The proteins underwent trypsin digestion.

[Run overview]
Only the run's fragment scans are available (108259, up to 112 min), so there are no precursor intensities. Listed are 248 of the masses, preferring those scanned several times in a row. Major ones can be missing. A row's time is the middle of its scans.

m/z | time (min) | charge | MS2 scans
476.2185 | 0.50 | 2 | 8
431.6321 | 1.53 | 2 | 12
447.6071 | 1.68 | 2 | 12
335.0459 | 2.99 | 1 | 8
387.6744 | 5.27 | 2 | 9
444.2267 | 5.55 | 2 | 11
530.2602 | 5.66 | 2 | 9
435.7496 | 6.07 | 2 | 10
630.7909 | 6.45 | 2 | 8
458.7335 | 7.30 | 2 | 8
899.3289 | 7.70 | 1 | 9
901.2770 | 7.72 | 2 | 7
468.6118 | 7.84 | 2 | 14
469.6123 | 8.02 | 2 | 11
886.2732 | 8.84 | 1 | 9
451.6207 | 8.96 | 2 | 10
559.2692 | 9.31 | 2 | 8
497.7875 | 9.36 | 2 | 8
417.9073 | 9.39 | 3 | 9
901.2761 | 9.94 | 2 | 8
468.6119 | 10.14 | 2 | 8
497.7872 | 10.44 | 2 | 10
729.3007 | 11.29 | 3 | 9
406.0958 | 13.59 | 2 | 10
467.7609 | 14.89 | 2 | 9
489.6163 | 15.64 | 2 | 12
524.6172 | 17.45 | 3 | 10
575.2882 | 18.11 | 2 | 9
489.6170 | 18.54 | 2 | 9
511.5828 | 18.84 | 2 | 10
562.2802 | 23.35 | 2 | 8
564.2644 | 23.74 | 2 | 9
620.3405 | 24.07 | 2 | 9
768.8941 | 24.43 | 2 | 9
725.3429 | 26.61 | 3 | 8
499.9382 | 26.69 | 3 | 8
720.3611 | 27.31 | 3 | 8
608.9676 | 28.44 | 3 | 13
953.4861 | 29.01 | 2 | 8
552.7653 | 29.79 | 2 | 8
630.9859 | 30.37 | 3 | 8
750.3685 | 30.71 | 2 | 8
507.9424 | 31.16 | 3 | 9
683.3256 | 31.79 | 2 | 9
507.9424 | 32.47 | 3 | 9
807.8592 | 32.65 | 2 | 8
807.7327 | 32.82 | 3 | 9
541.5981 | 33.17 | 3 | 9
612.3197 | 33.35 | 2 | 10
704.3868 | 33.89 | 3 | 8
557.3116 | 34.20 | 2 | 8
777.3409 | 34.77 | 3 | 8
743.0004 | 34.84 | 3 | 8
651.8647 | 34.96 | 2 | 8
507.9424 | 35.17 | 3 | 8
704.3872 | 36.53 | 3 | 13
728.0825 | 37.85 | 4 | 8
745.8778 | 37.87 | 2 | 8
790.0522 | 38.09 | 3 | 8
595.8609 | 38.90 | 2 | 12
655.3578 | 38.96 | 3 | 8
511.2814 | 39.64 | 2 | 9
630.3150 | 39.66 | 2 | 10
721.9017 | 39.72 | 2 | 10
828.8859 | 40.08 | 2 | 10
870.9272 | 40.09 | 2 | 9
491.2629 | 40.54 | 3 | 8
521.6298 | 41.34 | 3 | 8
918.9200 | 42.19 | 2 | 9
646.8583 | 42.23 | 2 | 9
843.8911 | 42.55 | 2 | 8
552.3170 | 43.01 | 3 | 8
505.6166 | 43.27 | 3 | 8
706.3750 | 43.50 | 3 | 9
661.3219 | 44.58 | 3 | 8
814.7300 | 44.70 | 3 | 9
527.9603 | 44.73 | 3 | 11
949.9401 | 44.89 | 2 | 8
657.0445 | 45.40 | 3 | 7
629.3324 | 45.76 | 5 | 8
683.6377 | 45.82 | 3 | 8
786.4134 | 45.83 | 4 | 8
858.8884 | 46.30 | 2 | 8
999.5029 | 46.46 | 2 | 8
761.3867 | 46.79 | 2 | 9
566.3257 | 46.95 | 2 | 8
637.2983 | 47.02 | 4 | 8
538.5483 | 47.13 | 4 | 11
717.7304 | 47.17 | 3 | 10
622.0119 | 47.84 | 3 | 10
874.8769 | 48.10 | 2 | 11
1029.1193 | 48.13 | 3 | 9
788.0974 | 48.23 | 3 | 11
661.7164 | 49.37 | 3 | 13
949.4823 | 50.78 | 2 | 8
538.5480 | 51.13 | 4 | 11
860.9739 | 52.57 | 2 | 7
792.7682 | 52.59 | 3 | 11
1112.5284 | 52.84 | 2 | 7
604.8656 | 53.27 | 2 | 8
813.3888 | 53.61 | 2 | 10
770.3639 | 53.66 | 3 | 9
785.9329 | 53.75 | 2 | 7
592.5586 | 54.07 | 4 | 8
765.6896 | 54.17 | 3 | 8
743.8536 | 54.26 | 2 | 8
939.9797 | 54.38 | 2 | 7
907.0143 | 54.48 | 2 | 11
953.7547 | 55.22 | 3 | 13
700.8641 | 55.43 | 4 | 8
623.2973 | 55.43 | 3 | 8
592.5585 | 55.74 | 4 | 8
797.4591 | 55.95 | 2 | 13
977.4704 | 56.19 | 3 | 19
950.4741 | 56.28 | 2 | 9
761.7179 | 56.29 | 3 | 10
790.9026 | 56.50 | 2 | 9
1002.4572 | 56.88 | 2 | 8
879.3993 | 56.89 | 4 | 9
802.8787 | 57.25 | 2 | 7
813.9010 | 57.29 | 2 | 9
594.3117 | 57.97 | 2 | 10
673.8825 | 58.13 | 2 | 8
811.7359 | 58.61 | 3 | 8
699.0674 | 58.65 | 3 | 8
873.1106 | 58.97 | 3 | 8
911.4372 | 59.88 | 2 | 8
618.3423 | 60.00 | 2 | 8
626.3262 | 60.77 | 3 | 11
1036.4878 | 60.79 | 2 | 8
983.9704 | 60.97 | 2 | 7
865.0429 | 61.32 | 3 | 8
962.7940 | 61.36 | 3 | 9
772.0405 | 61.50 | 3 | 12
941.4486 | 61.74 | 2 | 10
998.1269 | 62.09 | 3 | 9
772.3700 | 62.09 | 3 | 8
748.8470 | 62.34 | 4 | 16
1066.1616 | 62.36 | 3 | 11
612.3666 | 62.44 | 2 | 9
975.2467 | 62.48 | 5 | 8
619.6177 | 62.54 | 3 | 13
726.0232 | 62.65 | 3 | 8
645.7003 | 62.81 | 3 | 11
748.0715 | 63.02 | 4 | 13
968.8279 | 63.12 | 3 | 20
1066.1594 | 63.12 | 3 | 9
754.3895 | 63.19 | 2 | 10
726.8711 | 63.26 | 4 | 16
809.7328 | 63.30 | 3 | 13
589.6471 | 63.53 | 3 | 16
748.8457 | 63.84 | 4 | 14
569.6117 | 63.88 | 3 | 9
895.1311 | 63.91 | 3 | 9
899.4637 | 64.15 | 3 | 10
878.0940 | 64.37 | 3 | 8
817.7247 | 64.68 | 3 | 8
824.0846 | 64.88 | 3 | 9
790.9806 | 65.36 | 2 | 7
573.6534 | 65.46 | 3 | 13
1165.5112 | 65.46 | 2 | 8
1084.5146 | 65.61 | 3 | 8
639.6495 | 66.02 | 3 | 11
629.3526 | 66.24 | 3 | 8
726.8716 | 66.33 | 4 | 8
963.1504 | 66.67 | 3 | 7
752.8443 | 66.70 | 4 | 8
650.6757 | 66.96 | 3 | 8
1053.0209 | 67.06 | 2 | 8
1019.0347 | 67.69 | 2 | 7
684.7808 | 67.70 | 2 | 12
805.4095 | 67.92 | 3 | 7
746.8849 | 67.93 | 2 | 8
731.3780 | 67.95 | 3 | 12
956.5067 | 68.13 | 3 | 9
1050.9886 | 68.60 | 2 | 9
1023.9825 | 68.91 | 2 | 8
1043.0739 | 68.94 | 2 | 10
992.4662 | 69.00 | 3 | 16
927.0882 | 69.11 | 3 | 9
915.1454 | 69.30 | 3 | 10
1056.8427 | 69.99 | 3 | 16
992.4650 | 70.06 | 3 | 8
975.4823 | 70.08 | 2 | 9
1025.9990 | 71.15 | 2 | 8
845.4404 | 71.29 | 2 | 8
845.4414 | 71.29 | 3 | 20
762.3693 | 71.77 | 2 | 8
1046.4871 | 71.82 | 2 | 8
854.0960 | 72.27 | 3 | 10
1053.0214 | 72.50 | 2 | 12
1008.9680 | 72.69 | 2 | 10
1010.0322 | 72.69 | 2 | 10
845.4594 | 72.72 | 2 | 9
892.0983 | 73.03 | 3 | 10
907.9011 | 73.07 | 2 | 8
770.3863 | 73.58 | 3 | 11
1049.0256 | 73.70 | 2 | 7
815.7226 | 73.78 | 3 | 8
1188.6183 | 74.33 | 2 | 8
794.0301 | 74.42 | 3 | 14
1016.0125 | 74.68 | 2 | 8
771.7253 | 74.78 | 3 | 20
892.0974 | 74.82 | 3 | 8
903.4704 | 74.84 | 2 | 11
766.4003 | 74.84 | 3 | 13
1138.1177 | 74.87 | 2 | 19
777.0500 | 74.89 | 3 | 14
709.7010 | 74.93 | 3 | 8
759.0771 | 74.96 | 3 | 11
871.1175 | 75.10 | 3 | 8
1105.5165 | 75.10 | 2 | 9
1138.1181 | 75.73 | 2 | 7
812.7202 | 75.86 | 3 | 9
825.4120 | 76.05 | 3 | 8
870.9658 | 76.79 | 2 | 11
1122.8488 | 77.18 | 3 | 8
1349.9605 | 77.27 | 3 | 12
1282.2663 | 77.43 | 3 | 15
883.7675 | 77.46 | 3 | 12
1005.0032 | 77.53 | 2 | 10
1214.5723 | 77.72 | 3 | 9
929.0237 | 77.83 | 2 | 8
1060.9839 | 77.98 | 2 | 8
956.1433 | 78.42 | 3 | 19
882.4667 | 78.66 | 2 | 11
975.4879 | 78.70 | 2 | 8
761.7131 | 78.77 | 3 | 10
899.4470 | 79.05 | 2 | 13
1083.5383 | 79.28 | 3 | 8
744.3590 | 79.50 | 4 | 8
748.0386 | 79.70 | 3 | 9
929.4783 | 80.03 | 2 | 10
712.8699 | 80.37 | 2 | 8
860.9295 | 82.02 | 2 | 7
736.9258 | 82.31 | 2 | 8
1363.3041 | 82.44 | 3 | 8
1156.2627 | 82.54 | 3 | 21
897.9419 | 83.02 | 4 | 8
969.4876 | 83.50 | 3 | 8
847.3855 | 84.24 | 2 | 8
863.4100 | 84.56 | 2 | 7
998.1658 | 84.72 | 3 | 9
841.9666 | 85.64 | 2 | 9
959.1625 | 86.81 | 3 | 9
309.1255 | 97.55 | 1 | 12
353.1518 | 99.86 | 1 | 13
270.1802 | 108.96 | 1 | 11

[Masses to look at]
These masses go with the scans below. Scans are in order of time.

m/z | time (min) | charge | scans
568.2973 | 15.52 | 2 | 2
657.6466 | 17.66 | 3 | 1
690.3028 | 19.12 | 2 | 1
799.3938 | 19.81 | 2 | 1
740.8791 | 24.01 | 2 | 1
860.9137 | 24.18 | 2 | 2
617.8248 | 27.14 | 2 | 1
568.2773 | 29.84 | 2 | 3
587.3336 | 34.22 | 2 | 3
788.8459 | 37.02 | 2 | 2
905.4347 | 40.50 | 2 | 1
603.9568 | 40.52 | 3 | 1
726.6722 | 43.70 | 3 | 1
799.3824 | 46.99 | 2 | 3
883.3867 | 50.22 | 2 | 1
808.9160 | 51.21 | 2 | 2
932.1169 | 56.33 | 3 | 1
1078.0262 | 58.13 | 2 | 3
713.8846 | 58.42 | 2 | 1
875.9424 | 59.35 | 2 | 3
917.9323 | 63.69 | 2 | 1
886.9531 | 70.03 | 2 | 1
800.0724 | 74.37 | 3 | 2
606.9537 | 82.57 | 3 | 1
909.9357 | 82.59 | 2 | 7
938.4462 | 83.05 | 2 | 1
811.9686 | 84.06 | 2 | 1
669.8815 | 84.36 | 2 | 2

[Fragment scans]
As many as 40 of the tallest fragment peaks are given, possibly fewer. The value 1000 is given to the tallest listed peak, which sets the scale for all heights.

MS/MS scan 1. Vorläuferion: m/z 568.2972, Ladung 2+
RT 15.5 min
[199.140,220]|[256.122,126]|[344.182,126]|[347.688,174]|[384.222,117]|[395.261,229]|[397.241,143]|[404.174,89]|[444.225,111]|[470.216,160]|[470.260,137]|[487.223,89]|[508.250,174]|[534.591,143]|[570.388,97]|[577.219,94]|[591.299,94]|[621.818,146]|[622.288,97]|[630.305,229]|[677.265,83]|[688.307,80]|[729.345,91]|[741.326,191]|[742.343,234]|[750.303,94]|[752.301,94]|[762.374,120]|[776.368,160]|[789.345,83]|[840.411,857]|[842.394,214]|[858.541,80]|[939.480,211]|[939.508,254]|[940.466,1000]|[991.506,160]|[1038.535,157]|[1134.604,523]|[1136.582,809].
Likeliest peptide: PVVVTTDNYK, favoured, 80%
Ion assignments:
[199.140,220] ?|[256.122,126] ?|[344.182,126] ?|[347.688,174] ?|[384.222,117] ?|[395.261,229] b4|[397.241,143] ?|[404.174,89] ?|[444.225,111] ?|[470.216,160] ?|[470.260,137] ?|[487.223,89] ?|[508.250,174] ?|[534.591,143] ?|[570.388,97] ?|[577.219,94] ?|[591.299,94] ?|[621.818,146] ?|[622.288,97] y5-H2O|[630.305,229] ?|[677.265,83] ?|[688.307,80] ?|[729.345,91] ?|[741.326,191] ?|[742.343,234] ?|[750.303,94] ?|[752.301,94] ?|[762.374,120] ?|[776.368,160] ?|[789.345,83] ?|[840.411,857] y7|[842.394,214] ?|[858.541,80] ?|[939.480,211] y8|[939.508,254] ?|[940.466,1000] ?|[991.506,160] ?|[1038.535,157] y9|[1134.604,523] ?|[1136.582,809] ?.

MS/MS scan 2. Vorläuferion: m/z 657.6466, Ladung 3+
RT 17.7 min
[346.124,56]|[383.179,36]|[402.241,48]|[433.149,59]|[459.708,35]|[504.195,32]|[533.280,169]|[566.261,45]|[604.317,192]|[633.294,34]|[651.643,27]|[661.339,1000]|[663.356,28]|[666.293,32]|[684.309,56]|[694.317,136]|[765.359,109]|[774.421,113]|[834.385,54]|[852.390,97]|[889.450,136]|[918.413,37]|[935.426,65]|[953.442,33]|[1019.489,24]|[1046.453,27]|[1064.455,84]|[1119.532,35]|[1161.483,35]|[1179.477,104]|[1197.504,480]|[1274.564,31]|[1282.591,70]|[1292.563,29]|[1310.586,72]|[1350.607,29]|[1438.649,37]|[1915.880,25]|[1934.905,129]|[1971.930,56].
Likeliest peptide: VTHNNQASTEDIGAMQVR, secure, 99%
Ion assignments:
[346.124,56] int(TED)|[383.179,36] b7(2+)|[402.241,48] y3|[433.149,59] ?|[459.708,35] ?|[504.195,32] ?|[533.280,169] y4|[566.261,45] b5|[604.317,192] y5|[633.294,34] ?|[651.643,27] prec-H2O(3+)|[661.339,1000] y6|[663.356,28] ?|[666.293,32] ?|[684.309,56] b13(2+)|[694.317,136] b6|[765.359,109] b7|[774.421,113] y7|[834.385,54] b8-H2O|[852.390,97] b8|[889.450,136] y8|[918.413,37] ?|[935.426,65] b9-H2O|[953.442,33] b9|[1019.489,24] ?|[1046.453,27] ?|[1064.455,84] b10-H2O|[1119.532,35] y10|[1161.483,35] ?|[1179.477,104] b11-H2O|[1197.504,480] b11|[1274.564,31] ?|[1282.591,70] a12|[1292.563,29] b12-H2O|[1310.586,72] b12|[1350.607,29] ?|[1438.649,37] b14|[1915.880,25] ?|[1934.905,129] ?|[1971.930,56] ?.

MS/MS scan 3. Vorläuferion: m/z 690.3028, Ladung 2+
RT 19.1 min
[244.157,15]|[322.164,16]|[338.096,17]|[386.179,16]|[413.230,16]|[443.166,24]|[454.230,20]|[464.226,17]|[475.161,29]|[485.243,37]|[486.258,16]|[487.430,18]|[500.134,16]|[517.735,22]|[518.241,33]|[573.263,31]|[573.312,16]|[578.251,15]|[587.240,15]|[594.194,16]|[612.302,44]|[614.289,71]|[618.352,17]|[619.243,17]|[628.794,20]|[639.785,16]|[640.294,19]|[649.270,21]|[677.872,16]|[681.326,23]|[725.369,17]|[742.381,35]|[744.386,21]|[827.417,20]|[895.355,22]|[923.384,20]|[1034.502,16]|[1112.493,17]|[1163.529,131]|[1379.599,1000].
Likeliest peptide: TDEEYKEFYR, secure, 99%
Ion assignments:
[244.157,15] ?|[322.164,16] ?|[338.096,17] ?|[386.179,16] ?|[413.230,16] ?|[443.166,24] ?|[454.230,20] ?|[464.226,17] ?|[475.161,29] b4|[485.243,37] y3|[486.258,16] ?|[487.430,18] ?|[500.134,16] ?|[517.735,22] ?|[518.241,33] ?|[573.263,31] y8-H2O(2+)|[573.312,16] ?|[578.251,15] ?|[587.240,15] ?|[594.194,16] ?|[612.302,44] ?|[614.289,71] y4|[618.352,17] ?|[619.243,17] ?|[628.794,20] ?|[639.785,16] y9(2+)|[640.294,19] ?|[649.270,21] ?|[677.872,16] ?|[681.326,23] ?|[725.369,17] y5-NH3|[742.381,35] y5|[744.386,21] ?|[827.417,20] ?|[895.355,22] b7|[923.384,20] ?|[1034.502,16] y7|[1112.493,17] ?|[1163.529,131] y8|[1379.599,1000] prec.

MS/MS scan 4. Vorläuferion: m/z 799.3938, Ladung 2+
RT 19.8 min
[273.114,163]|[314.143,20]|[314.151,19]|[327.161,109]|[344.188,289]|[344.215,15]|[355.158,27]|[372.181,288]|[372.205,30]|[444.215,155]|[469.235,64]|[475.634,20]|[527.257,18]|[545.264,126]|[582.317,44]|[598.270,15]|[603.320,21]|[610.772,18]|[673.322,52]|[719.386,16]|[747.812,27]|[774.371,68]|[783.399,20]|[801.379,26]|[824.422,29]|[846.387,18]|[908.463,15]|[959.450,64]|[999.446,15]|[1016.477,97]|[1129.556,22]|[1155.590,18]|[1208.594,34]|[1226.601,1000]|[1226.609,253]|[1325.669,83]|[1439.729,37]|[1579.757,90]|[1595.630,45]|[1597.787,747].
Likeliest peptide: SANVPLGGQTGATPDGR, secure, 99%
Ion assignments:
[273.114,163] b3|[314.143,20] ?|[314.151,19] ?|[327.161,109] ?|[344.188,289] a4|[344.215,15] ?|[355.158,27] b4-NH3|[372.181,288] b4|[372.205,30] ?|[444.215,155] y4|[469.235,64] b5|[475.634,20] ?|[527.257,18] y5-H2O|[545.264,126] y5|[582.317,44] b6|[598.270,15] ?|[603.320,21] ?|[610.772,18] ?|[673.322,52] y7|[719.386,16] ?|[747.812,27] ?|[774.371,68] y8|[783.399,20] ?|[801.379,26] ?|[824.422,29] b9|[846.387,18] ?|[908.463,15] b10-NH3|[959.450,64] y10|[999.446,15] y11-NH3|[1016.477,97] y11|[1129.556,22] y12|[1155.590,18] ?|[1208.594,34] y13-H2O|[1226.601,1000] ?|[1226.609,253] y13|[1325.669,83] y14|[1439.729,37] y15|[1579.757,90] ?|[1595.630,45] ?|[1597.787,747] prec.

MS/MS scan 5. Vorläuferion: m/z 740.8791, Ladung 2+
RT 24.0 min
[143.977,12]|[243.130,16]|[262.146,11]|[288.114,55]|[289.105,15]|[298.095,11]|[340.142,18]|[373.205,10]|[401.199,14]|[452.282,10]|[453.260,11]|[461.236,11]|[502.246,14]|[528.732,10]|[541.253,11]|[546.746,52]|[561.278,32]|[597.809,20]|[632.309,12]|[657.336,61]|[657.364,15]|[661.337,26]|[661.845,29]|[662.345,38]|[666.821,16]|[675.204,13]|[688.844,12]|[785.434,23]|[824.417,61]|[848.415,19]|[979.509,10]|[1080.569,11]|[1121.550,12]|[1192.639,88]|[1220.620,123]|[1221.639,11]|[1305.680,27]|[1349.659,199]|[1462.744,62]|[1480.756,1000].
Likeliest peptide: SAELTGHKPAEVEI, secure, 99%
Ion assignments:
[143.977,12] ?|[243.130,16] y2-H2O|[262.146,11] ?|[288.114,55] b3|[289.105,15] ?|[298.095,11] ?|[340.142,18] ?|[373.205,10] a4|[401.199,14] b4|[452.282,10] ?|[453.260,11] ?|[461.236,11] b9(2+)|[502.246,14] b5|[528.732,10] ?|[541.253,11] b6-H2O|[546.746,52] ?|[561.278,32] b11(2+)|[597.809,20] ?|[632.309,12] ?|[657.336,61] y6|[657.364,15] ?|[661.337,26] ?|[661.845,29] y12(2+)|[662.345,38] y12(2+) 13C|[666.821,16] b13-NH3(2+)|[675.204,13] ?|[688.844,12] y13-NH3(2+)|[785.434,23] y7|[824.417,61] b8|[848.415,19] ?|[979.509,10] y9|[1080.569,11] y10|[1121.550,12] b11|[1192.639,88] ?|[1220.620,123] b12|[1221.639,11] ?|[1305.680,27] ?|[1349.659,199] b13|[1462.744,62] ?|[1480.756,1000] prec.

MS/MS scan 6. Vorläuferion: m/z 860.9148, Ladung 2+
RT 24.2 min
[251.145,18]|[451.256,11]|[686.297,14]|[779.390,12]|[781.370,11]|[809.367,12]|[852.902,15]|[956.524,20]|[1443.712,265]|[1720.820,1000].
Likeliest peptide: YNPSSDTPTHAVLYR, uncertain, 60%
Ion assignments:
[251.145,18] ?|[451.256,11] ?|[686.297,14] ?|[779.390,12] y14(2+)|[781.370,11] ?|[809.367,12] ?|[852.902,15] ?|[956.524,20] y8|[1443.712,265] y13|[1720.820,1000] prec.

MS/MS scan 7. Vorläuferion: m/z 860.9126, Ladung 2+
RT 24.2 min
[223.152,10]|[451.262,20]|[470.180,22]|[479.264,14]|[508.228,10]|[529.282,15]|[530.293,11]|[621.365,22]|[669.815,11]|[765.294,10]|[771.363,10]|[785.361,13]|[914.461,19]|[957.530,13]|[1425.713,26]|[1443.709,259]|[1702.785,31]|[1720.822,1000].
Likeliest peptide: YNPSSDTPTHAVLYR, probable, 90%
Ion assignments:
[223.152,10] ?|[451.262,20] y3|[470.180,22] ?|[479.264,14] ?|[508.228,10] ?|[529.282,15] ?|[530.293,11] ?|[621.365,22] y5|[669.815,11] ?|[765.294,10] b7|[771.363,10] ?|[785.361,13] ?|[914.461,19] ?|[957.530,13] ?|[1425.713,26] y13-H2O|[1443.709,259] y13|[1702.785,31] ?|[1720.822,1000] prec.

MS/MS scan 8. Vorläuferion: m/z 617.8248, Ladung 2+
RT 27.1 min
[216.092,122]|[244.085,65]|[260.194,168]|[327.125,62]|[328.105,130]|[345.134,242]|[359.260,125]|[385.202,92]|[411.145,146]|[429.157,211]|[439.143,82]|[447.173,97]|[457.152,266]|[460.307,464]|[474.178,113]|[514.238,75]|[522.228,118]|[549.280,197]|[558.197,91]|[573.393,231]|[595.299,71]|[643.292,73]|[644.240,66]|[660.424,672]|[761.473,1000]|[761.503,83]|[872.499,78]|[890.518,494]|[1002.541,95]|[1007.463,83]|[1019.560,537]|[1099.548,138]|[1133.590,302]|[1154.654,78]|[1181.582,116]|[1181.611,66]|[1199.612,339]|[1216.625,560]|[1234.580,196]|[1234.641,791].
Likeliest peptide: TNEETSLTVLK, secure, 99%
Ion assignments:
[216.092,122] b2|[244.085,65] ?|[260.194,168] y2|[327.125,62] b3-H2O|[328.105,130] b3-NH3|[345.134,242] b3|[359.260,125] y3|[385.202,92] ?|[411.145,146] ?|[429.157,211] ?|[439.143,82] ?|[447.173,97] ?|[457.152,266] b4-NH3|[460.307,464] y4|[474.178,113] b4|[514.238,75] ?|[522.228,118] ?|[549.280,197] ?|[558.197,91] b5-NH3|[573.393,231] y5|[595.299,71] ?|[643.292,73] ?|[644.240,66] b6-H2O|[660.424,672] y6|[761.473,1000] y7|[761.503,83] ?|[872.499,78] y8-H2O|[890.518,494] y8|[1002.541,95] y9-NH3|[1007.463,83] ?|[1019.560,537] y9|[1099.548,138] ?|[1133.590,302] y10|[1154.654,78] ?|[1181.582,116] ?|[1181.611,66] ?|[1199.612,339] ?|[1216.625,560] ?|[1234.580,196] ?|[1234.641,791] prec.

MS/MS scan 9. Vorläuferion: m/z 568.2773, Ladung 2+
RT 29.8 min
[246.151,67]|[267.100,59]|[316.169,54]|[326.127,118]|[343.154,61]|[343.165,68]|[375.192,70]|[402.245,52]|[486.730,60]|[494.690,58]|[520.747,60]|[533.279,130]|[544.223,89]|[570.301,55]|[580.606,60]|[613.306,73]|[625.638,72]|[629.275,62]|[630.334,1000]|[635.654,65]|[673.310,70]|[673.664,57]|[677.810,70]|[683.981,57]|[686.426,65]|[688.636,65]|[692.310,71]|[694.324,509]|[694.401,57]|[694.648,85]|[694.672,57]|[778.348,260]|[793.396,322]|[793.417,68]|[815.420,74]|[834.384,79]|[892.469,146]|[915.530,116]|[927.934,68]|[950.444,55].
Likeliest peptide: ENVYPMNIR, secure, 99%
Ion assignments:
[246.151,67] ?|[267.100,59] ?|[316.169,54] ?|[326.127,118] b3-NH3|[343.154,61] ?|[343.165,68] b3|[375.192,70] ?|[402.245,52] y3|[486.730,60] ?|[494.690,58] ?|[520.747,60] ?|[533.279,130] y4|[544.223,89] ?|[570.301,55] ?|[580.606,60] ?|[613.306,73] y5-NH3|[625.638,72] ?|[629.275,62] ?|[630.334,1000] y5|[635.654,65] ?|[673.310,70] ?|[673.664,57] ?|[677.810,70] ?|[683.981,57] ?|[686.426,65] ?|[688.636,65] ?|[692.310,71] ?|[694.324,509] ?|[694.401,57] ?|[694.648,85] ?|[694.672,57] ?|[778.348,260] ?|[793.396,322] y6|[793.417,68] ?|[815.420,74] ?|[834.384,79] ?|[892.469,146] y7|[915.530,116] ?|[927.934,68] ?|[950.444,55] ?.

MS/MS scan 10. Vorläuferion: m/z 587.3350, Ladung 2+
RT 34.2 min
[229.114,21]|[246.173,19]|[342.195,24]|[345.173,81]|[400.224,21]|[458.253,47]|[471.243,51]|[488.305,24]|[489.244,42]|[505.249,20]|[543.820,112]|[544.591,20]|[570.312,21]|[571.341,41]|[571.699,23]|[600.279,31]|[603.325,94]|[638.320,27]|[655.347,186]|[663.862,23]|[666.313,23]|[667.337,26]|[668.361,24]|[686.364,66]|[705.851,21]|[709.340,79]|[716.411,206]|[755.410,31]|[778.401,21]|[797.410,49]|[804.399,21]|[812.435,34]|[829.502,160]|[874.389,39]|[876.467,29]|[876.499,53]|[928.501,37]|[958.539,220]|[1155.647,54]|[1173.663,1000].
Likeliest peptide: SKEILDELVK, secure, 99%
Ion assignments:
[229.114,21] ?|[246.173,19] ?|[342.195,24] ?|[345.173,81] b3|[400.224,21] ?|[458.253,47] b4|[471.243,51] int(EILD)|[488.305,24] y4|[489.244,42] ?|[505.249,20] ?|[543.820,112] y9(2+)|[544.591,20] ?|[570.312,21] ?|[571.341,41] b5|[571.699,23] ?|[600.279,31] ?|[603.325,94] y5|[638.320,27] ?|[655.347,186] ?|[663.862,23] ?|[666.313,23] ?|[667.337,26] ?|[668.361,24] b6-H2O|[686.364,66] b6|[705.851,21] ?|[709.340,79] ?|[716.411,206] y6|[755.410,31] ?|[778.401,21] ?|[797.410,49] b7-H2O|[804.399,21] ?|[812.435,34] ?|[829.502,160] y7|[874.389,39] ?|[876.467,29] ?|[876.499,53] ?|[928.501,37] b8|[958.539,220] y8|[1155.647,54] ?|[1173.663,1000] prec.

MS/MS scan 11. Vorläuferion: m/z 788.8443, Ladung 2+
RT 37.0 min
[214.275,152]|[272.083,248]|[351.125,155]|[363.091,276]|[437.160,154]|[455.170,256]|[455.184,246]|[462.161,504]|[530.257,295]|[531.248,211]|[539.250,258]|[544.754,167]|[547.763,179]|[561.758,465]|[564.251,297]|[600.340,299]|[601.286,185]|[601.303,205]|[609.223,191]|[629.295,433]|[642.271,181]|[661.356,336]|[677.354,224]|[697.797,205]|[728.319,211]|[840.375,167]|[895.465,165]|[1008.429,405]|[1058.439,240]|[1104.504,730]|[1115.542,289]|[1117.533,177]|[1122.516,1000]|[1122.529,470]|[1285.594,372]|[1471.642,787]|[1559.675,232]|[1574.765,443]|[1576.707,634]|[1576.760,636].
Likeliest peptide: SC(cam)DVFKGNTLYADS, secure, 99%
Ion assignments:
[214.275,152] ?|[272.083,248] ?|[351.125,155] ?|[363.091,276] b3|[437.160,154] y4-H2O|[455.170,256] ?|[455.184,246] y4|[462.161,504] b4|[530.257,295] ?|[531.248,211] ?|[539.250,258] ?|[544.754,167] ?|[547.763,179] ?|[561.758,465] b10(2+)|[564.251,297] ?|[600.340,299] ?|[601.286,185] ?|[601.303,205] ?|[609.223,191] b5|[629.295,433] ?|[642.271,181] ?|[661.356,336] ?|[677.354,224] ?|[697.797,205] ?|[728.319,211] ?|[840.375,167] y8|[895.465,165] ?|[1008.429,405] ?|[1058.439,240] ?|[1104.504,730] b10-H2O|[1115.542,289] y10|[1117.533,177] ?|[1122.516,1000] ?|[1122.529,470] b10|[1285.594,372] b11|[1471.642,787] b13|[1559.675,232] ?|[1574.765,443] ?|[1576.707,634] ?|[1576.760,636] ?.

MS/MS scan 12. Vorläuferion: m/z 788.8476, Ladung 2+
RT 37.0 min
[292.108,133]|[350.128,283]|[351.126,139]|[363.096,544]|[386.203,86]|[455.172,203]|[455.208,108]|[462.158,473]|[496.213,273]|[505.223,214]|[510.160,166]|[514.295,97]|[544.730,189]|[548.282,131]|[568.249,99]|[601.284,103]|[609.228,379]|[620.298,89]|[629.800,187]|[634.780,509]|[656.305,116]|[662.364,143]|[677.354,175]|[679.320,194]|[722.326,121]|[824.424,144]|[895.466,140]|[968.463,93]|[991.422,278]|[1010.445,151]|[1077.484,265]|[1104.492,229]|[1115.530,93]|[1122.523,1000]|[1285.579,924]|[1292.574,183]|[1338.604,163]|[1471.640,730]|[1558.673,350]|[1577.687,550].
Same precursor as scan 11 and at about the same time. Recurring here: scan 11's b3, b4, b5, b10, b11, b13, y4 and y10.
Likeliest peptide: SC(cam)DVFKGNTLYADS, secure, 99%
Ion assignments:
[292.108,133] y3|[350.128,283] ?|[351.126,139] ?|[363.096,544] b3|[386.203,86] int(GNTL)|[455.172,203] y4|[455.208,108] ?|[462.158,473] b4|[496.213,273] b9-H2O(2+)|[505.223,214] b9(2+)|[510.160,166] ?|[514.295,97] ?|[544.730,189] ?|[548.282,131] ?|[568.249,99] y5|[601.284,103] ?|[609.228,379] b5|[620.298,89] ?|[629.800,187] ?|[634.780,509] b11-NH3(2+)|[656.305,116] y12-H2O(2+)|[662.364,143] ?|[677.354,175] ?|[679.320,194] ?|[722.326,121] ?|[824.424,144] ?|[895.466,140] ?|[968.463,93] y9|[991.422,278] b9-H2O|[1010.445,151] ?|[1077.484,265] ?|[1104.492,229] b10-H2O|[1115.530,93] y10|[1122.523,1000] b10|[1285.579,924] b11|[1292.574,183] ?|[1338.604,163] b12-H2O|[1471.640,730] b13|[1558.673,350] ?|[1577.687,550] ?.

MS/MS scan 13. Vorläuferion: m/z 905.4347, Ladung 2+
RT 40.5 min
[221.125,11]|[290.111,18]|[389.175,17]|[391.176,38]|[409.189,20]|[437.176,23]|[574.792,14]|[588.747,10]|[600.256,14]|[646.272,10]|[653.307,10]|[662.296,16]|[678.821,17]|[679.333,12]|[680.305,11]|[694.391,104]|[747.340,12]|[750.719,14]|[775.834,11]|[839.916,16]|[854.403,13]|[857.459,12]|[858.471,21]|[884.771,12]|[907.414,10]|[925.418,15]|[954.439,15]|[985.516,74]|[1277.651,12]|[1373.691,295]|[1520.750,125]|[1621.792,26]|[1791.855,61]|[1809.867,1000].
Likeliest peptide: MGTFPQYQYPHTLAR, secure, 99%
Ion assignments:
[221.125,11] ?|[290.111,18] b3|[389.175,17] ?|[391.176,38] ?|[409.189,20] ?|[437.176,23] ?|[574.792,14] y9(2+)|[588.747,10] ?|[600.256,14] ?|[646.272,10] ?|[653.307,10] ?|[662.296,16] b6|[678.821,17] ?|[679.333,12] ?|[680.305,11] int(PQYQY)|[694.391,104] y6|[747.340,12] ?|[750.719,14] ?|[775.834,11] ?|[839.916,16] y14(2+)|[854.403,13] ?|[857.459,12] y7|[858.471,21] ?|[884.771,12] ?|[907.414,10] ?|[925.418,15] ?|[954.439,15] ?|[985.516,74] y8|[1277.651,12] ?|[1373.691,295] y11|[1520.750,125] y12|[1621.792,26] y13|[1791.855,61] ?|[1809.867,1000] prec.

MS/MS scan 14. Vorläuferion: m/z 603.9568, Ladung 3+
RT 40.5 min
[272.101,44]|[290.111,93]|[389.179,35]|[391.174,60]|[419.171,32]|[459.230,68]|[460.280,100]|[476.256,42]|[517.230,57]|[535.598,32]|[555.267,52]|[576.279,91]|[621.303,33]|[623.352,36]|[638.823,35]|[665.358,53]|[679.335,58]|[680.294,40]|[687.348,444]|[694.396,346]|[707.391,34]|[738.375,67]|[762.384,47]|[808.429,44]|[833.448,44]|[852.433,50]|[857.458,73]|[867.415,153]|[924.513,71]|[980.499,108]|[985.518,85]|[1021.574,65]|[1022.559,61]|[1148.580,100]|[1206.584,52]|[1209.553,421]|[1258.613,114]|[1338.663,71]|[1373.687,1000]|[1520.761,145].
The same neutral mass as scan 13, in a different charge state and at about the same time. Recurring here: scan 13's y6, y7, y8, y11 and y12.
Likeliest peptide: MGTFPQYQYPHTLAR, secure, 99%
Ion assignments:
[272.101,44] ?|[290.111,93] ?|[389.179,35] int(PQY)|[391.174,60] ?|[419.171,32] b4-H2O|[459.230,68] ?|[460.280,100] ?|[476.256,42] ?|[517.230,57] ?|[535.598,32] ?|[555.267,52] ?|[576.279,91] ?|[621.303,33] ?|[623.352,36] ?|[638.823,35] y10(2+)|[665.358,53] ?|[679.335,58] ?|[680.294,40] ?|[687.348,444] y11(2+)|[694.396,346] y6|[707.391,34] ?|[738.375,67] ?|[762.384,47] ?|[808.429,44] ?|[833.448,44] ?|[852.433,50] ?|[857.458,73] y7|[867.415,153] ?|[924.513,71] ?|[980.499,108] ?|[985.518,85] y8|[1021.574,65] ?|[1022.559,61] ?|[1148.580,100] y9|[1206.584,52] ?|[1209.553,421] ?|[1258.613,114] ?|[1338.663,71] ?|[1373.687,1000] y11|[1520.761,145] y12.

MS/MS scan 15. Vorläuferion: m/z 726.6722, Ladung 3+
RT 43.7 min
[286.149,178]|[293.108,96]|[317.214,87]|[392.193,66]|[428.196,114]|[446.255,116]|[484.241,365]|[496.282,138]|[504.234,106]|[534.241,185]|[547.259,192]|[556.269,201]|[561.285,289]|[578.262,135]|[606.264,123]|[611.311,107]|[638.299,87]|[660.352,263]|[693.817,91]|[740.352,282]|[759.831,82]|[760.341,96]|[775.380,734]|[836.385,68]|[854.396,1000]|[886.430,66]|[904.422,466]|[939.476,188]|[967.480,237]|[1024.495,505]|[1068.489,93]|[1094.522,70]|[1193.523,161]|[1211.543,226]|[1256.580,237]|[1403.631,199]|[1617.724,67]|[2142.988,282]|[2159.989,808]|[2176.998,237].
Likeliest peptide: ERPIDENLGSYEDVDEAVK, secure, 99%
Ion assignments:
[286.149,178] b2|[293.108,96] ?|[317.214,87] y3|[392.193,66] ?|[428.196,114] ?|[446.255,116] y4|[484.241,365] b8(2+)|[496.282,138] b4|[504.234,106] b9-NH3(2+)|[534.241,185] y9(2+)|[547.259,192] b10-H2O(2+)|[556.269,201] b10(2+)|[561.285,289] y5|[578.262,135] ?|[606.264,123] y11(2+)|[611.311,107] b5|[638.299,87] ?|[660.352,263] y6|[693.817,91] b12-NH3(2+)|[740.352,282] b6|[759.831,82] b13(2+)|[760.341,96] ?|[775.380,734] y7|[836.385,68] b7-H2O|[854.396,1000] b7|[886.430,66] ?|[904.422,466] y8|[939.476,188] a8|[967.480,237] b8|[1024.495,505] b9|[1068.489,93] ?|[1094.522,70] b10-NH3|[1193.523,161] y11-H2O|[1211.543,226] y11|[1256.580,237] b11-H2O|[1403.631,199] b12|[1617.724,67] b14|[2142.988,282] ?|[2159.989,808] ?|[2176.998,237] ?.

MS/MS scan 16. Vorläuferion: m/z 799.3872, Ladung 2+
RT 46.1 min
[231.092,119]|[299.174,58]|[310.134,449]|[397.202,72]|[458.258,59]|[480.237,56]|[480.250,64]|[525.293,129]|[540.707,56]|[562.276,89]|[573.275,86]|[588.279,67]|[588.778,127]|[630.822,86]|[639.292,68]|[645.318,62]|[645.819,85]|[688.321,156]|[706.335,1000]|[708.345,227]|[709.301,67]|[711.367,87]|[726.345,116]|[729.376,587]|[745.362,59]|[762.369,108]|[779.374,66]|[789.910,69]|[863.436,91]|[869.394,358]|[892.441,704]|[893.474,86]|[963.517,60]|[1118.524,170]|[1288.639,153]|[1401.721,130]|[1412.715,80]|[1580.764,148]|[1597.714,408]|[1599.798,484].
Likeliest peptide: KLTDDGVYPEGLYQ, secure, 99%
Ion assignments:
[231.092,119] ?|[299.174,58] ?|[310.134,449] y2|[397.202,72] int(PEGL)|[458.258,59] b4|[480.237,56] ?|[480.250,64] y4|[525.293,129] ?|[540.707,56] ?|[562.276,89] ?|[573.275,86] b5|[588.279,67] b11(2+)|[588.778,127] ?|[630.822,86] ?|[639.292,68] ?|[645.318,62] ?|[645.819,85] ?|[688.321,156] y6-H2O|[706.335,1000] y6|[708.345,227] ?|[709.301,67] ?|[711.367,87] b7-H2O|[726.345,116] b13(2+)|[729.376,587] b7|[745.362,59] ?|[762.369,108] ?|[779.374,66] ?|[789.910,69] ?|[863.436,91] ?|[869.394,358] y7|[892.441,704] b8|[893.474,86] ?|[963.517,60] ?|[1118.524,170] b10|[1288.639,153] b12|[1401.721,130] ?|[1412.715,80] ?|[1580.764,148] ?|[1597.714,408] ?|[1599.798,484] ?.

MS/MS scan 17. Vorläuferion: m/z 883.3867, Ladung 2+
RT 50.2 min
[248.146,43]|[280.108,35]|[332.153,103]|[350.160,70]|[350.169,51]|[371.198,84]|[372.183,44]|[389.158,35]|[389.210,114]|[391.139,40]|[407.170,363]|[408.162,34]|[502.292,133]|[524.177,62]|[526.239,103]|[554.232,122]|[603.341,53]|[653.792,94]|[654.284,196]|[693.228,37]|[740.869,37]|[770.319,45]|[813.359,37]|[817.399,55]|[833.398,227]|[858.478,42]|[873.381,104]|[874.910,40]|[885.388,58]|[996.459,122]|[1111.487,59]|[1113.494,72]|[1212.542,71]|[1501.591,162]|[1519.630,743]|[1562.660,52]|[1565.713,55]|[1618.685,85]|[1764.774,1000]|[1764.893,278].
Likeliest peptide: FVC(cam)FTDYDDTIQNK, secure, 99%
Ion assignments:
[248.146,43] ?|[280.108,35] ?|[332.153,103] ?|[350.160,70] ?|[350.169,51] ?|[371.198,84] ?|[372.183,44] y3-NH3|[389.158,35] b3-H2O|[389.210,114] y3|[391.139,40] ?|[407.170,363] b3|[408.162,34] ?|[502.292,133] y4|[524.177,62] int(C(cam)FTD)|[526.239,103] ?|[554.232,122] ?|[603.341,53] y5|[653.792,94] ?|[654.284,196] ?|[693.228,37] ?|[740.869,37] ?|[770.319,45] b6|[813.359,37] ?|[817.399,55] ?|[833.398,227] y7|[858.478,42] ?|[873.381,104] ?|[874.910,40] ?|[885.388,58] ?|[996.459,122] y8|[1111.487,59] y9|[1113.494,72] ?|[1212.542,71] y10|[1501.591,162] ?|[1519.630,743] y12|[1562.660,52] ?|[1565.713,55] ?|[1618.685,85] y13|[1764.774,1000] ?|[1764.893,278] ?.

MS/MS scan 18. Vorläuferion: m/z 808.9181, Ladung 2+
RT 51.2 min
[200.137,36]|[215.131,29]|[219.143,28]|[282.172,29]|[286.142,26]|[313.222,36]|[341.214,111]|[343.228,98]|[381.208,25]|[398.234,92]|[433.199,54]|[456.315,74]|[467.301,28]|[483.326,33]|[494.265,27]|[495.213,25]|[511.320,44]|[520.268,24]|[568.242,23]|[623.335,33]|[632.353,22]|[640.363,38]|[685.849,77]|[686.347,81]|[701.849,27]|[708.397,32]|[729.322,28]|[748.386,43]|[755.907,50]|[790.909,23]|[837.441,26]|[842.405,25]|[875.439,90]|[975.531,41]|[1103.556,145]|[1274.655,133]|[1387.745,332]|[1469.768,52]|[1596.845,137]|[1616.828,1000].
Likeliest peptide: FVADYALEHDIKPV, probable, 90%
Ion assignments:
[200.137,36] ?|[215.131,29] ?|[219.143,28] ?|[282.172,29] ?|[286.142,26] ?|[313.222,36] ?|[341.214,111] ?|[343.228,98] y3|[381.208,25] ?|[398.234,92] ?|[433.199,54] b4|[456.315,74] y4|[467.301,28] ?|[483.326,33] ?|[494.265,27] ?|[495.213,25] ?|[511.320,44] ?|[520.268,24] ?|[568.242,23] ?|[623.335,33] ?|[632.353,22] ?|[640.363,38] ?|[685.849,77] y12(2+)|[686.347,81] y12(2+) 13C|[701.849,27] b12(2+)|[708.397,32] y6|[729.322,28] ?|[748.386,43] ?|[755.907,50] ?|[790.909,23] ?|[837.441,26] y7|[842.405,25] ?|[875.439,90] ?|[975.531,41] ?|[1103.556,145] ?|[1274.655,133] ?|[1387.745,332] ?|[1469.768,52] y13|[1596.845,137] ?|[1616.828,1000] prec.

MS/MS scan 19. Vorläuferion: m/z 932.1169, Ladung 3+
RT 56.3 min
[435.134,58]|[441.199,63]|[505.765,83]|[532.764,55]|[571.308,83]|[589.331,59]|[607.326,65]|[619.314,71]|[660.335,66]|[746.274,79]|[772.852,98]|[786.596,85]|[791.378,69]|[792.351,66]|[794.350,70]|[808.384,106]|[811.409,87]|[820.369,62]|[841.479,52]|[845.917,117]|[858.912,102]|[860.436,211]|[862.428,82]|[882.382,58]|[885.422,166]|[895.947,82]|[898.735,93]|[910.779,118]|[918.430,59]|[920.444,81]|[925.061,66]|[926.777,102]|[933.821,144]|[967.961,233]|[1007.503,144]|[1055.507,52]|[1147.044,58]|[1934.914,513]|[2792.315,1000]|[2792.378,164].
Likeliest peptide: no confident match

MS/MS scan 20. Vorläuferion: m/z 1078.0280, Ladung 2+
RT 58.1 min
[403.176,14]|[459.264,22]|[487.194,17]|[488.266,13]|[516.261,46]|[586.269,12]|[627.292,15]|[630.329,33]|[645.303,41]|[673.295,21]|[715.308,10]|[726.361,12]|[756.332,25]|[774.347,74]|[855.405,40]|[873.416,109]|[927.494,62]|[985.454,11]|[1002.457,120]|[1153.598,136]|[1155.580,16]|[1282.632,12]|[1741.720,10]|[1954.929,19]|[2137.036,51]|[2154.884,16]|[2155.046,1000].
Likeliest peptide: ALADIEEQEPEPSLGNGGLGR picked at isotope +3, probable, 90%
Ion assignments:
[403.176,14] ?|[459.264,22] y5|[487.194,17] ?|[488.266,13] ?|[516.261,46] ?|[586.269,12] ?|[627.292,15] ?|[630.329,33] y7|[645.303,41] ?|[673.295,21] ?|[715.308,10] ?|[726.361,12] ?|[756.332,25] ?|[774.347,74] ?|[855.405,40] ?|[873.416,109] ?|[927.494,62] y10|[985.454,11] ?|[1002.457,120] ?|[1153.598,136] y12|[1155.580,16] ?|[1282.632,12] y13|[1741.720,10] ?|[1954.929,19] ?|[2137.036,51] ?|[2154.884,16] ?|[2155.046,1000] ?.

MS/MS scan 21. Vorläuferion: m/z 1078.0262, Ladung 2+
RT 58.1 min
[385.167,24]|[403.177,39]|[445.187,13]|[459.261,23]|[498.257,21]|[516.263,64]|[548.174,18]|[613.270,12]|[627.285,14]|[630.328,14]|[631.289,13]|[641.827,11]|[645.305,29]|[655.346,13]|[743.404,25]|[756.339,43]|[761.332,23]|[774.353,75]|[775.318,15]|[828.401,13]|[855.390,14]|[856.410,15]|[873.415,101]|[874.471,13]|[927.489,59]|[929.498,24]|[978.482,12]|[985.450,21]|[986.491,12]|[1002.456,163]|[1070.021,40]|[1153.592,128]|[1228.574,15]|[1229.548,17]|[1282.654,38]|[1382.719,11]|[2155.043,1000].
Likeliest peptide: ALADIEEQEPEPSLGNGGLGR picked at isotope +3, probable, 90%
Ion assignments:
[385.167,24] ?|[403.177,39] ?|[445.187,13] ?|[459.261,23] y5|[498.257,21] ?|[516.263,64] ?|[548.174,18] ?|[613.270,12] ?|[627.285,14] ?|[630.328,14] y7|[631.289,13] ?|[641.827,11] y13(2+)|[645.305,29] ?|[655.346,13] ?|[743.404,25] y8|[756.339,43] ?|[761.332,23] ?|[774.353,75] ?|[775.318,15] ?|[828.401,13] ?|[855.390,14] ?|[856.410,15] ?|[873.415,101] ?|[874.471,13] ?|[927.489,59] y10|[929.498,24] ?|[978.482,12] ?|[985.450,21] ?|[986.491,12] ?|[1002.456,163] ?|[1070.021,40] ?|[1153.592,128] y12|[1228.574,15] ?|[1229.548,17] ?|[1282.654,38] y13|[1382.719,11] ?|[2155.043,1000] ?.

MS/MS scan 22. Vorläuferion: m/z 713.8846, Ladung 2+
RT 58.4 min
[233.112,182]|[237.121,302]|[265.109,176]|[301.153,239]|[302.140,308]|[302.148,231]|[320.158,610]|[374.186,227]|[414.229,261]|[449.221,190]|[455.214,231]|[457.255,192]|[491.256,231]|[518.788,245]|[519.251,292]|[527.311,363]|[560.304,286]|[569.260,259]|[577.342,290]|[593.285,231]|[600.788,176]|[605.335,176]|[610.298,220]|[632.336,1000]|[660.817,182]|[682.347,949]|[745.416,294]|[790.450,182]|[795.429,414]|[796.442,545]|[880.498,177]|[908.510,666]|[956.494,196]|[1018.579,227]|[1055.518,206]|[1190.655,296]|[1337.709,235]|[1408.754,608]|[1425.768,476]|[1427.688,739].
Likeliest peptide: AFTAQIIINHVEA, secure, 99%
Ion assignments:
[233.112,182] ?|[237.121,302] ?|[265.109,176] ?|[301.153,239] ?|[302.140,308] ?|[302.148,231] b3-H2O|[320.158,610] b3|[374.186,227] ?|[414.229,261] int(TAQI)|[449.221,190] ?|[455.214,231] ?|[457.255,192] ?|[491.256,231] a5|[518.788,245] y9(2+)|[519.251,292] b5|[527.311,363] ?|[560.304,286] ?|[569.260,259] y5|[577.342,290] ?|[593.285,231] ?|[600.788,176] ?|[605.335,176] ?|[610.298,220] ?|[632.336,1000] b6|[660.817,182] ?|[682.347,949] y6|[745.416,294] b7|[790.450,182] ?|[795.429,414] y7|[796.442,545] ?|[880.498,177] ?|[908.510,666] y8|[956.494,196] ?|[1018.579,227] ?|[1055.518,206] ?|[1190.655,296] b11-H2O|[1337.709,235] b12|[1408.754,608] ?|[1425.768,476] ?|[1427.688,739] ?.

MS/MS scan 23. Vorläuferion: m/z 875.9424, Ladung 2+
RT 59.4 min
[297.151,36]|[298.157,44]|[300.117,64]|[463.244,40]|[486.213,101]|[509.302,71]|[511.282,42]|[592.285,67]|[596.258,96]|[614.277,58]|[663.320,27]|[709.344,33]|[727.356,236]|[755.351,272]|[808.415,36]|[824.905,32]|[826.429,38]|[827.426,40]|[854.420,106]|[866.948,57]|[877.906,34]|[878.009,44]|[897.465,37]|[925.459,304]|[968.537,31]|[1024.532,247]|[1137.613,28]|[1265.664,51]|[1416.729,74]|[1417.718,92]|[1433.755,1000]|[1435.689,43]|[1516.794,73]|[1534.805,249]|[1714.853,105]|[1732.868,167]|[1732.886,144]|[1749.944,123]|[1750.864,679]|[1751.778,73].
Likeliest peptide: DTTPAQIVAVYENTTK, secure, 99%
Ion assignments:
[297.151,36] int(PAQ)|[298.157,44] ?|[300.117,64] b3-H2O|[463.244,40] y4|[486.213,101] b5|[509.302,71] int(PAQIV)|[511.282,42] ?|[592.285,67] y5|[596.258,96] b6-H2O|[614.277,58] b6|[663.320,27] ?|[709.344,33] b7-H2O|[727.356,236] b7|[755.351,272] y6|[808.415,36] b8-H2O|[824.905,32] ?|[826.429,38] b8|[827.426,40] b8 13C|[854.420,106] y7|[866.948,57] prec-H2O(2+)|[877.906,34] ?|[878.009,44] ?|[897.465,37] b9|[925.459,304] y8|[968.537,31] ?|[1024.532,247] y9|[1137.613,28] y10|[1265.664,51] y11|[1416.729,74] y13-NH3|[1417.718,92] ?|[1433.755,1000] y13|[1435.689,43] ?|[1516.794,73] y14-H2O|[1534.805,249] y14|[1714.853,105] ?|[1732.868,167] ?|[1732.886,144] ?|[1749.944,123] ?|[1750.864,679] ?|[1751.778,73] ?.

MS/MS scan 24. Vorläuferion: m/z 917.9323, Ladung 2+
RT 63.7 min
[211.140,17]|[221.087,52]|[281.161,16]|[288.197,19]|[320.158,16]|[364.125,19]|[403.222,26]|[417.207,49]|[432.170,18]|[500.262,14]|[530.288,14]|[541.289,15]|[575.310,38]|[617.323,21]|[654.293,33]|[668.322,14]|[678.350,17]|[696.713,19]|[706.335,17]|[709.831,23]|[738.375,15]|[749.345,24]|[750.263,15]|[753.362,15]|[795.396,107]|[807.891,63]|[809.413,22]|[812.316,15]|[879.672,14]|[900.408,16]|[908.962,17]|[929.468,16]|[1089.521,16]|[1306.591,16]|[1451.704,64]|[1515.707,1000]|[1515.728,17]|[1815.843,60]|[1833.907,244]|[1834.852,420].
Likeliest peptide: GYVPLSEM(ox)FGYATDLR, secure, 99%
Ion assignments:
[211.140,17] ?|[221.087,52] b2|[281.161,16] ?|[288.197,19] y2|[320.158,16] b3|[364.125,19] ?|[403.222,26] y3|[417.207,49] b4|[432.170,18] ?|[500.262,14] ?|[530.288,14] b5|[541.289,15] ?|[575.310,38] y5|[617.323,21] b6|[654.293,33] ?|[668.322,14] ?|[678.350,17] ?|[696.713,19] ?|[706.335,17] ?|[709.831,23] y12(2+)|[738.375,15] y6|[749.345,24] y13-H2O(2+)|[750.263,15] ?|[753.362,15] ?|[795.396,107] y7|[807.891,63] y14(2+)|[809.413,22] ?|[812.316,15] ?|[879.672,14] ?|[900.408,16] ?|[908.962,17] ?|[929.468,16] ?|[1089.521,16] ?|[1306.591,16] ?|[1451.704,64] y13-CH4SO|[1515.707,1000] y13|[1515.728,17] ?|[1815.843,60] ?|[1833.907,244] ?|[1834.852,420] prec.

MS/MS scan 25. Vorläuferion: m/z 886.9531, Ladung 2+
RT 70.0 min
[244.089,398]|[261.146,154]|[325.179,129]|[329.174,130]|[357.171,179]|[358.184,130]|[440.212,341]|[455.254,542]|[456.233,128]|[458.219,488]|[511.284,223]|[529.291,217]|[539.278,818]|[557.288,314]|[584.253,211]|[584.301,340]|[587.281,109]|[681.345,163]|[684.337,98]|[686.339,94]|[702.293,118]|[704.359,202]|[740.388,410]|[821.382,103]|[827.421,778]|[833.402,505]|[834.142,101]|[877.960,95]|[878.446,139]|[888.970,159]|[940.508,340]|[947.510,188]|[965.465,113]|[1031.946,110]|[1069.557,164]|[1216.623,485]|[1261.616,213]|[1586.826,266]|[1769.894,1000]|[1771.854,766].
Likeliest peptide: DAGLTVFELSGVEPNPK, secure, 99%
Ion assignments:
[244.089,398] b3|[261.146,154] ?|[325.179,129] ?|[329.174,130] ?|[357.171,179] b4|[358.184,130] ?|[440.212,341] b5-H2O|[455.254,542] y4|[456.233,128] ?|[458.219,488] b5|[511.284,223] ?|[529.291,217] a6|[539.278,818] b6-H2O|[557.288,314] b6|[584.253,211] ?|[584.301,340] y5|[587.281,109] ?|[681.345,163] ?|[684.337,98] ?|[686.339,94] b7-H2O|[702.293,118] ?|[704.359,202] b7|[740.388,410] y7|[821.382,103] ?|[827.421,778] y8|[833.402,505] b8|[834.142,101] ?|[877.960,95] prec-H2O(2+)|[878.446,139] prec-NH3(2+)|[888.970,159] ?|[940.508,340] y9|[947.510,188] ?|[965.465,113] ?|[1031.946,110] ?|[1069.557,164] y10|[1216.623,485] y11|[1261.616,213] ?|[1586.826,266] y15|[1769.894,1000] ?|[1771.854,766] ?.

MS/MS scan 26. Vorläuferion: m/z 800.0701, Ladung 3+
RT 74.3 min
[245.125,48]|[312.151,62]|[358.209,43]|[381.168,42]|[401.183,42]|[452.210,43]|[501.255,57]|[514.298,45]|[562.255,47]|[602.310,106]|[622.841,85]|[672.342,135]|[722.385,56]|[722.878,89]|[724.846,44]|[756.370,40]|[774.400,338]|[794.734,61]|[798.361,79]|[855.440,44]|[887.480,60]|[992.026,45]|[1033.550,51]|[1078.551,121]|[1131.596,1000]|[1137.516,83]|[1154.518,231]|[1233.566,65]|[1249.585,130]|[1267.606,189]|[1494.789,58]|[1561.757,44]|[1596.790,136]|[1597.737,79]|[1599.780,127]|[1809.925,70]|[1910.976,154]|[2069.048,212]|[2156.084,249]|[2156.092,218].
Likeliest peptide: unidentified

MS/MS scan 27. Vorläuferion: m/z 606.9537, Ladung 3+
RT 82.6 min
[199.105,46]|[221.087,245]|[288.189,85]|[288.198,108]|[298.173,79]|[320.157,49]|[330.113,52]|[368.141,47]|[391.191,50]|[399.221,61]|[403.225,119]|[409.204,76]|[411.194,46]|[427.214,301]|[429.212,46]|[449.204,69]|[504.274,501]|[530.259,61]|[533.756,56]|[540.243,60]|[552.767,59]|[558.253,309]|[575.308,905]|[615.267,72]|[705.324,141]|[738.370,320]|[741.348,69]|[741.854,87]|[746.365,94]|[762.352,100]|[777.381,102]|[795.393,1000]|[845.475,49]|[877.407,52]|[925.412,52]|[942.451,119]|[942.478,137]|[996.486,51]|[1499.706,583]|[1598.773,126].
Against scan 24, the neutral mass is about 16.01 Da lighter. The peaks in common include scan 24's b2, b3, y2, y3, y5, y6 and y7. Moved by the same mass: that scan's y13 to 1499.706.
Likeliest peptide: GYVPLSEMFGYATDLR, secure, 99%
Ion assignments:
[199.105,46] ?|[221.087,245] b2|[288.189,85] ?|[288.198,108] y2|[298.173,79] int(PLS)|[320.157,49] b3|[330.113,52] ?|[368.141,47] ?|[391.191,50] ?|[399.221,61] ?|[403.225,119] y3|[409.204,76] ?|[411.194,46] ?|[427.214,301] int(PLSE)|[429.212,46] ?|[449.204,69] ?|[504.274,501] y4|[530.259,61] ?|[533.756,56] ?|[540.243,60] ?|[552.767,59] ?|[558.253,309] int(PLSEM)|[575.308,905] y5|[615.267,72] ?|[705.324,141] int(PLSEMF)|[738.370,320] y6|[741.348,69] y13-H2O(2+)|[741.854,87] y13-H2O(2+) 13C|[746.365,94] b7|[762.352,100] ?|[777.381,102] y7-H2O|[795.393,1000] y7|[845.475,49] ?|[877.407,52] b8|[925.412,52] ?|[942.451,119] y8|[942.478,137] ?|[996.486,51] ?|[1499.706,583] y13|[1598.773,126] y14.

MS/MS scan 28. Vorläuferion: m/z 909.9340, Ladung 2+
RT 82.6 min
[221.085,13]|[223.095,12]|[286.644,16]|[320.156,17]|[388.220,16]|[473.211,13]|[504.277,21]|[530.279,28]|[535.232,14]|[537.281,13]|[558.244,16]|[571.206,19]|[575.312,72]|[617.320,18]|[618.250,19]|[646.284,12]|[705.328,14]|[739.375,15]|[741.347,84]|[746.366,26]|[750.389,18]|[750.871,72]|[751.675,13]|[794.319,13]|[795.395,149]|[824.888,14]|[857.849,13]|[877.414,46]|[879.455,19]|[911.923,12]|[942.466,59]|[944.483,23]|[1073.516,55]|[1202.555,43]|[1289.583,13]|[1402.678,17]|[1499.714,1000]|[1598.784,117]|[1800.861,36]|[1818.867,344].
The same neutral mass as scan 27, at another charge and at about the same time. Recurring here: that scan's b7, b8, y4, y5, y7, y8, y13 and y14.
Likeliest peptide: GYVPLSEMFGYATDLR, secure, 99%
Ion assignments:
[221.085,13] ?|[223.095,12] ?|[286.644,16] ?|[320.156,17] b3|[388.220,16] ?|[473.211,13] ?|[504.277,21] y4|[530.279,28] ?|[535.232,14] ?|[537.281,13] ?|[558.244,16] ?|[571.206,19] ?|[575.312,72] y5|[617.320,18] b6|[618.250,19] ?|[646.284,12] ?|[705.328,14] int(PLSEMF)|[739.375,15] ?|[741.347,84] y13-H2O(2+)|[746.366,26] b7|[750.389,18] ?|[750.871,72] ?|[751.675,13] ?|[794.319,13] ?|[795.395,149] y7|[824.888,14] ?|[857.849,13] ?|[877.414,46] b8|[879.455,19] ?|[911.923,12] ?|[942.466,59] y8|[944.483,23] ?|[1073.516,55] y9|[1202.555,43] y10|[1289.583,13] y11|[1402.678,17] y12|[1499.714,1000] y13|[1598.784,117] y14|[1800.861,36] ?|[1818.867,344] prec.

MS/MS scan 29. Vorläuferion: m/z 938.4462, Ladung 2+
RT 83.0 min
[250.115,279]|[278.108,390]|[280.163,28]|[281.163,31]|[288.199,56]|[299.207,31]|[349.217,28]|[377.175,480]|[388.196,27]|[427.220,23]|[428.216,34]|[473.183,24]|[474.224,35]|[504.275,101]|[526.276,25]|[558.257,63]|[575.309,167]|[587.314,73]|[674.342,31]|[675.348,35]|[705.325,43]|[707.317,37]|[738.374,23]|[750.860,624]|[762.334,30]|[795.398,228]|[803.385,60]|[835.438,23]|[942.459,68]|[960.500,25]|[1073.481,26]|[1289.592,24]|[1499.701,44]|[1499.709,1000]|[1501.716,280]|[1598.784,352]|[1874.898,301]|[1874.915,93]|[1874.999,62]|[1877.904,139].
Against scan 28, this peptide measures about 57.02 Da heavier. Shared peaks include scan 28's y4, y5, y7, y8, y11, y13 and y14. Moved by the same mass: scan 28's b3 to 377.175, b6 to 674.342, b7 to 803.385.
Likeliest peptide: (cam)-GYVPLSEMFGYATDLR, favoured, 75%
Ion assignments:
[250.115,279] a2|[278.108,390] b2|[280.163,28] ?|[281.163,31] ?|[288.199,56] y2|[299.207,31] ?|[349.217,28] ?|[377.175,480] b3|[388.196,27] ?|[427.220,23] ?|[428.216,34] ?|[473.183,24] ?|[474.224,35] b4|[504.275,101] y4|[526.276,25] ?|[558.257,63] int(PLSEM)|[575.309,167] y5|[587.314,73] b5|[674.342,31] b6|[675.348,35] ?|[705.325,43] int(PLSEMF)|[707.317,37] ?|[738.374,23] y6|[750.860,624] ?|[762.334,30] ?|[795.398,228] y7|[803.385,60] b7|[835.438,23] ?|[942.459,68] y8|[960.500,25] ?|[1073.481,26] y9|[1289.592,24] y11|[1499.701,44] ?|[1499.709,1000] y13|[1501.716,280] ?|[1598.784,352] y14|[1874.898,301] ?|[1874.915,93] ?|[1874.999,62] ?|[1877.904,139] ?.

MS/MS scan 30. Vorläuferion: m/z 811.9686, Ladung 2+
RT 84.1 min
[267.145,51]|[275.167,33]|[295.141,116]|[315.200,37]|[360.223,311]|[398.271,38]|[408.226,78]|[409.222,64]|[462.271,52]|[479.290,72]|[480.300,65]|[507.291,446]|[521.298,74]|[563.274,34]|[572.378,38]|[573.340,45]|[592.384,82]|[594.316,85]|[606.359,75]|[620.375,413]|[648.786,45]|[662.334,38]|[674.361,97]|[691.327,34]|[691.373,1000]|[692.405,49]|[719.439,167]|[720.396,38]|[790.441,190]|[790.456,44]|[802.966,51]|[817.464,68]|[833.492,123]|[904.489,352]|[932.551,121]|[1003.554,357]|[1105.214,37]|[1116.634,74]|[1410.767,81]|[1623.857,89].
Likeliest peptide: VIFFLVNVPYGVQK, secure, 99%
Ion assignments:
[267.145,51] int(FF-CO)|[275.167,33] y2|[295.141,116] int(FF)|[315.200,37] ?|[360.223,311] b3|[398.271,38] ?|[408.226,78] int(IFF)|[409.222,64] ?|[462.271,52] ?|[479.290,72] ?|[480.300,65] ?|[507.291,446] b4|[521.298,74] ?|[563.274,34] ?|[572.378,38] ?|[573.340,45] ?|[592.384,82] a5|[594.316,85] y5|[606.359,75] ?|[620.375,413] b5|[648.786,45] ?|[662.334,38] ?|[674.361,97] y6-NH3|[691.327,34] ?|[691.373,1000] y6|[692.405,49] ?|[719.439,167] b6|[720.396,38] ?|[790.441,190] y7|[790.456,44] ?|[802.966,51] prec-H2O(2+)|[817.464,68] ?|[833.492,123] b7|[904.489,352] y8|[932.551,121] b8|[1003.554,357] y9|[1105.214,37] ?|[1116.634,74] y10|[1410.767,81] y12|[1623.857,89] ?.

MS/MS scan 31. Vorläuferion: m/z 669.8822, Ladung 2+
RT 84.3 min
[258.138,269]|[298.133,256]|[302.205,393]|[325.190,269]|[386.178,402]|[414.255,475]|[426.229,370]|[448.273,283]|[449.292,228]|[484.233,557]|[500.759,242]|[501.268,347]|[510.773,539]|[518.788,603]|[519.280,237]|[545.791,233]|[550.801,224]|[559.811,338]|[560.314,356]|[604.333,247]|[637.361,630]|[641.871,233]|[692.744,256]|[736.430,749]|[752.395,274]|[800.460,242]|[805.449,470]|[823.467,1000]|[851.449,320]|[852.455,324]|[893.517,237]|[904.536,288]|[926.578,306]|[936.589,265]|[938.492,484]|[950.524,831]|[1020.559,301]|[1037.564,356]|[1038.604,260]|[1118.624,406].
Likeliest peptide: DVTSVIHVVSVAI, secure, 99%
Ion assignments:
[258.138,269] ?|[298.133,256] b3-H2O|[302.205,393] y3|[325.190,269] ?|[386.178,402] ?|[414.255,475] ?|[426.229,370] b8(2+)|[448.273,283] ?|[449.292,228] ?|[484.233,557] b5-H2O|[500.759,242] ?|[501.268,347] ?|[510.773,539] ?|[518.788,603] ?|[519.280,237] b10(2+)|[545.791,233] ?|[550.801,224] ?|[559.811,338] b11-H2O(2+)|[560.314,356] b11-H2O(2+) 13C|[604.333,247] b12(2+)|[637.361,630] ?|[641.871,233] ?|[692.744,256] ?|[736.430,749] ?|[752.395,274] b7|[800.460,242] ?|[805.449,470] ?|[823.467,1000] a8|[851.449,320] b8|[852.455,324] b8 13C|[893.517,237] ?|[904.536,288] ?|[926.578,306] ?|[936.589,265] y9|[938.492,484] ?|[950.524,831] b9|[1020.559,301] ?|[1037.564,356] b10|[1038.604,260] ?|[1118.624,406] b11-H2O.

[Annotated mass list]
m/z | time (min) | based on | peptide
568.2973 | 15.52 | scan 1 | PVVVTTDNYK (uncertain)
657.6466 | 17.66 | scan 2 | VTHNNQASTEDIGAMQVR
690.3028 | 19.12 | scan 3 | TDEEYKEFYR
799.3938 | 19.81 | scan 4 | SANVPLGGQTGATPDGR
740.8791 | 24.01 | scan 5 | SAELTGHKPAEVEI
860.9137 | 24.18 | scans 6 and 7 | YNPSSDTPTHAVLYR
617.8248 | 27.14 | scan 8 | TNEETSLTVLK
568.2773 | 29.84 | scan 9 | ENVYPMNIR
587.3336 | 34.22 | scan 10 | SKEILDELVK
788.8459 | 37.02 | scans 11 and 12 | SC(cam)DVFKGNTLYADS
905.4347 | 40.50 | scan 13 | MGTFPQYQYPHTLAR
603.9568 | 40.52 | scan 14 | MGTFPQYQYPHTLAR
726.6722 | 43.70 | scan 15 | ERPIDENLGSYEDVDEAVK
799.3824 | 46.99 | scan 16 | KLTDDGVYPEGLYQ
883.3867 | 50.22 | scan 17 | FVC(cam)FTDYDDTIQNK
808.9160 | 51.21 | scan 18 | FVADYALEHDIKPV
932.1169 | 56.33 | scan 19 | unknown
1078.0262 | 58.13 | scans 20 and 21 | ALADIEEQEPEPSLGNGGLGR picked at isotope +3
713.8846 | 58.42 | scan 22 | AFTAQIIINHVEA
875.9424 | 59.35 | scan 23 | DTTPAQIVAVYENTTK
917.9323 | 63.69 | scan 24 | GYVPLSEM(ox)FGYATDLR
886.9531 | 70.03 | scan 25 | DAGLTVFELSGVEPNPK
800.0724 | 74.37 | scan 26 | unknown
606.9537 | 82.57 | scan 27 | GYVPLSEMFGYATDLR
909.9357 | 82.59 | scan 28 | GYVPLSEMFGYATDLR
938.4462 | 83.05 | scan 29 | (cam)-GYVPLSEMFGYATDLR (uncertain)
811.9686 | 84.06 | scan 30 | VIFFLVNVPYGVQK
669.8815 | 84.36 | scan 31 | DVTSVIHVVSVAI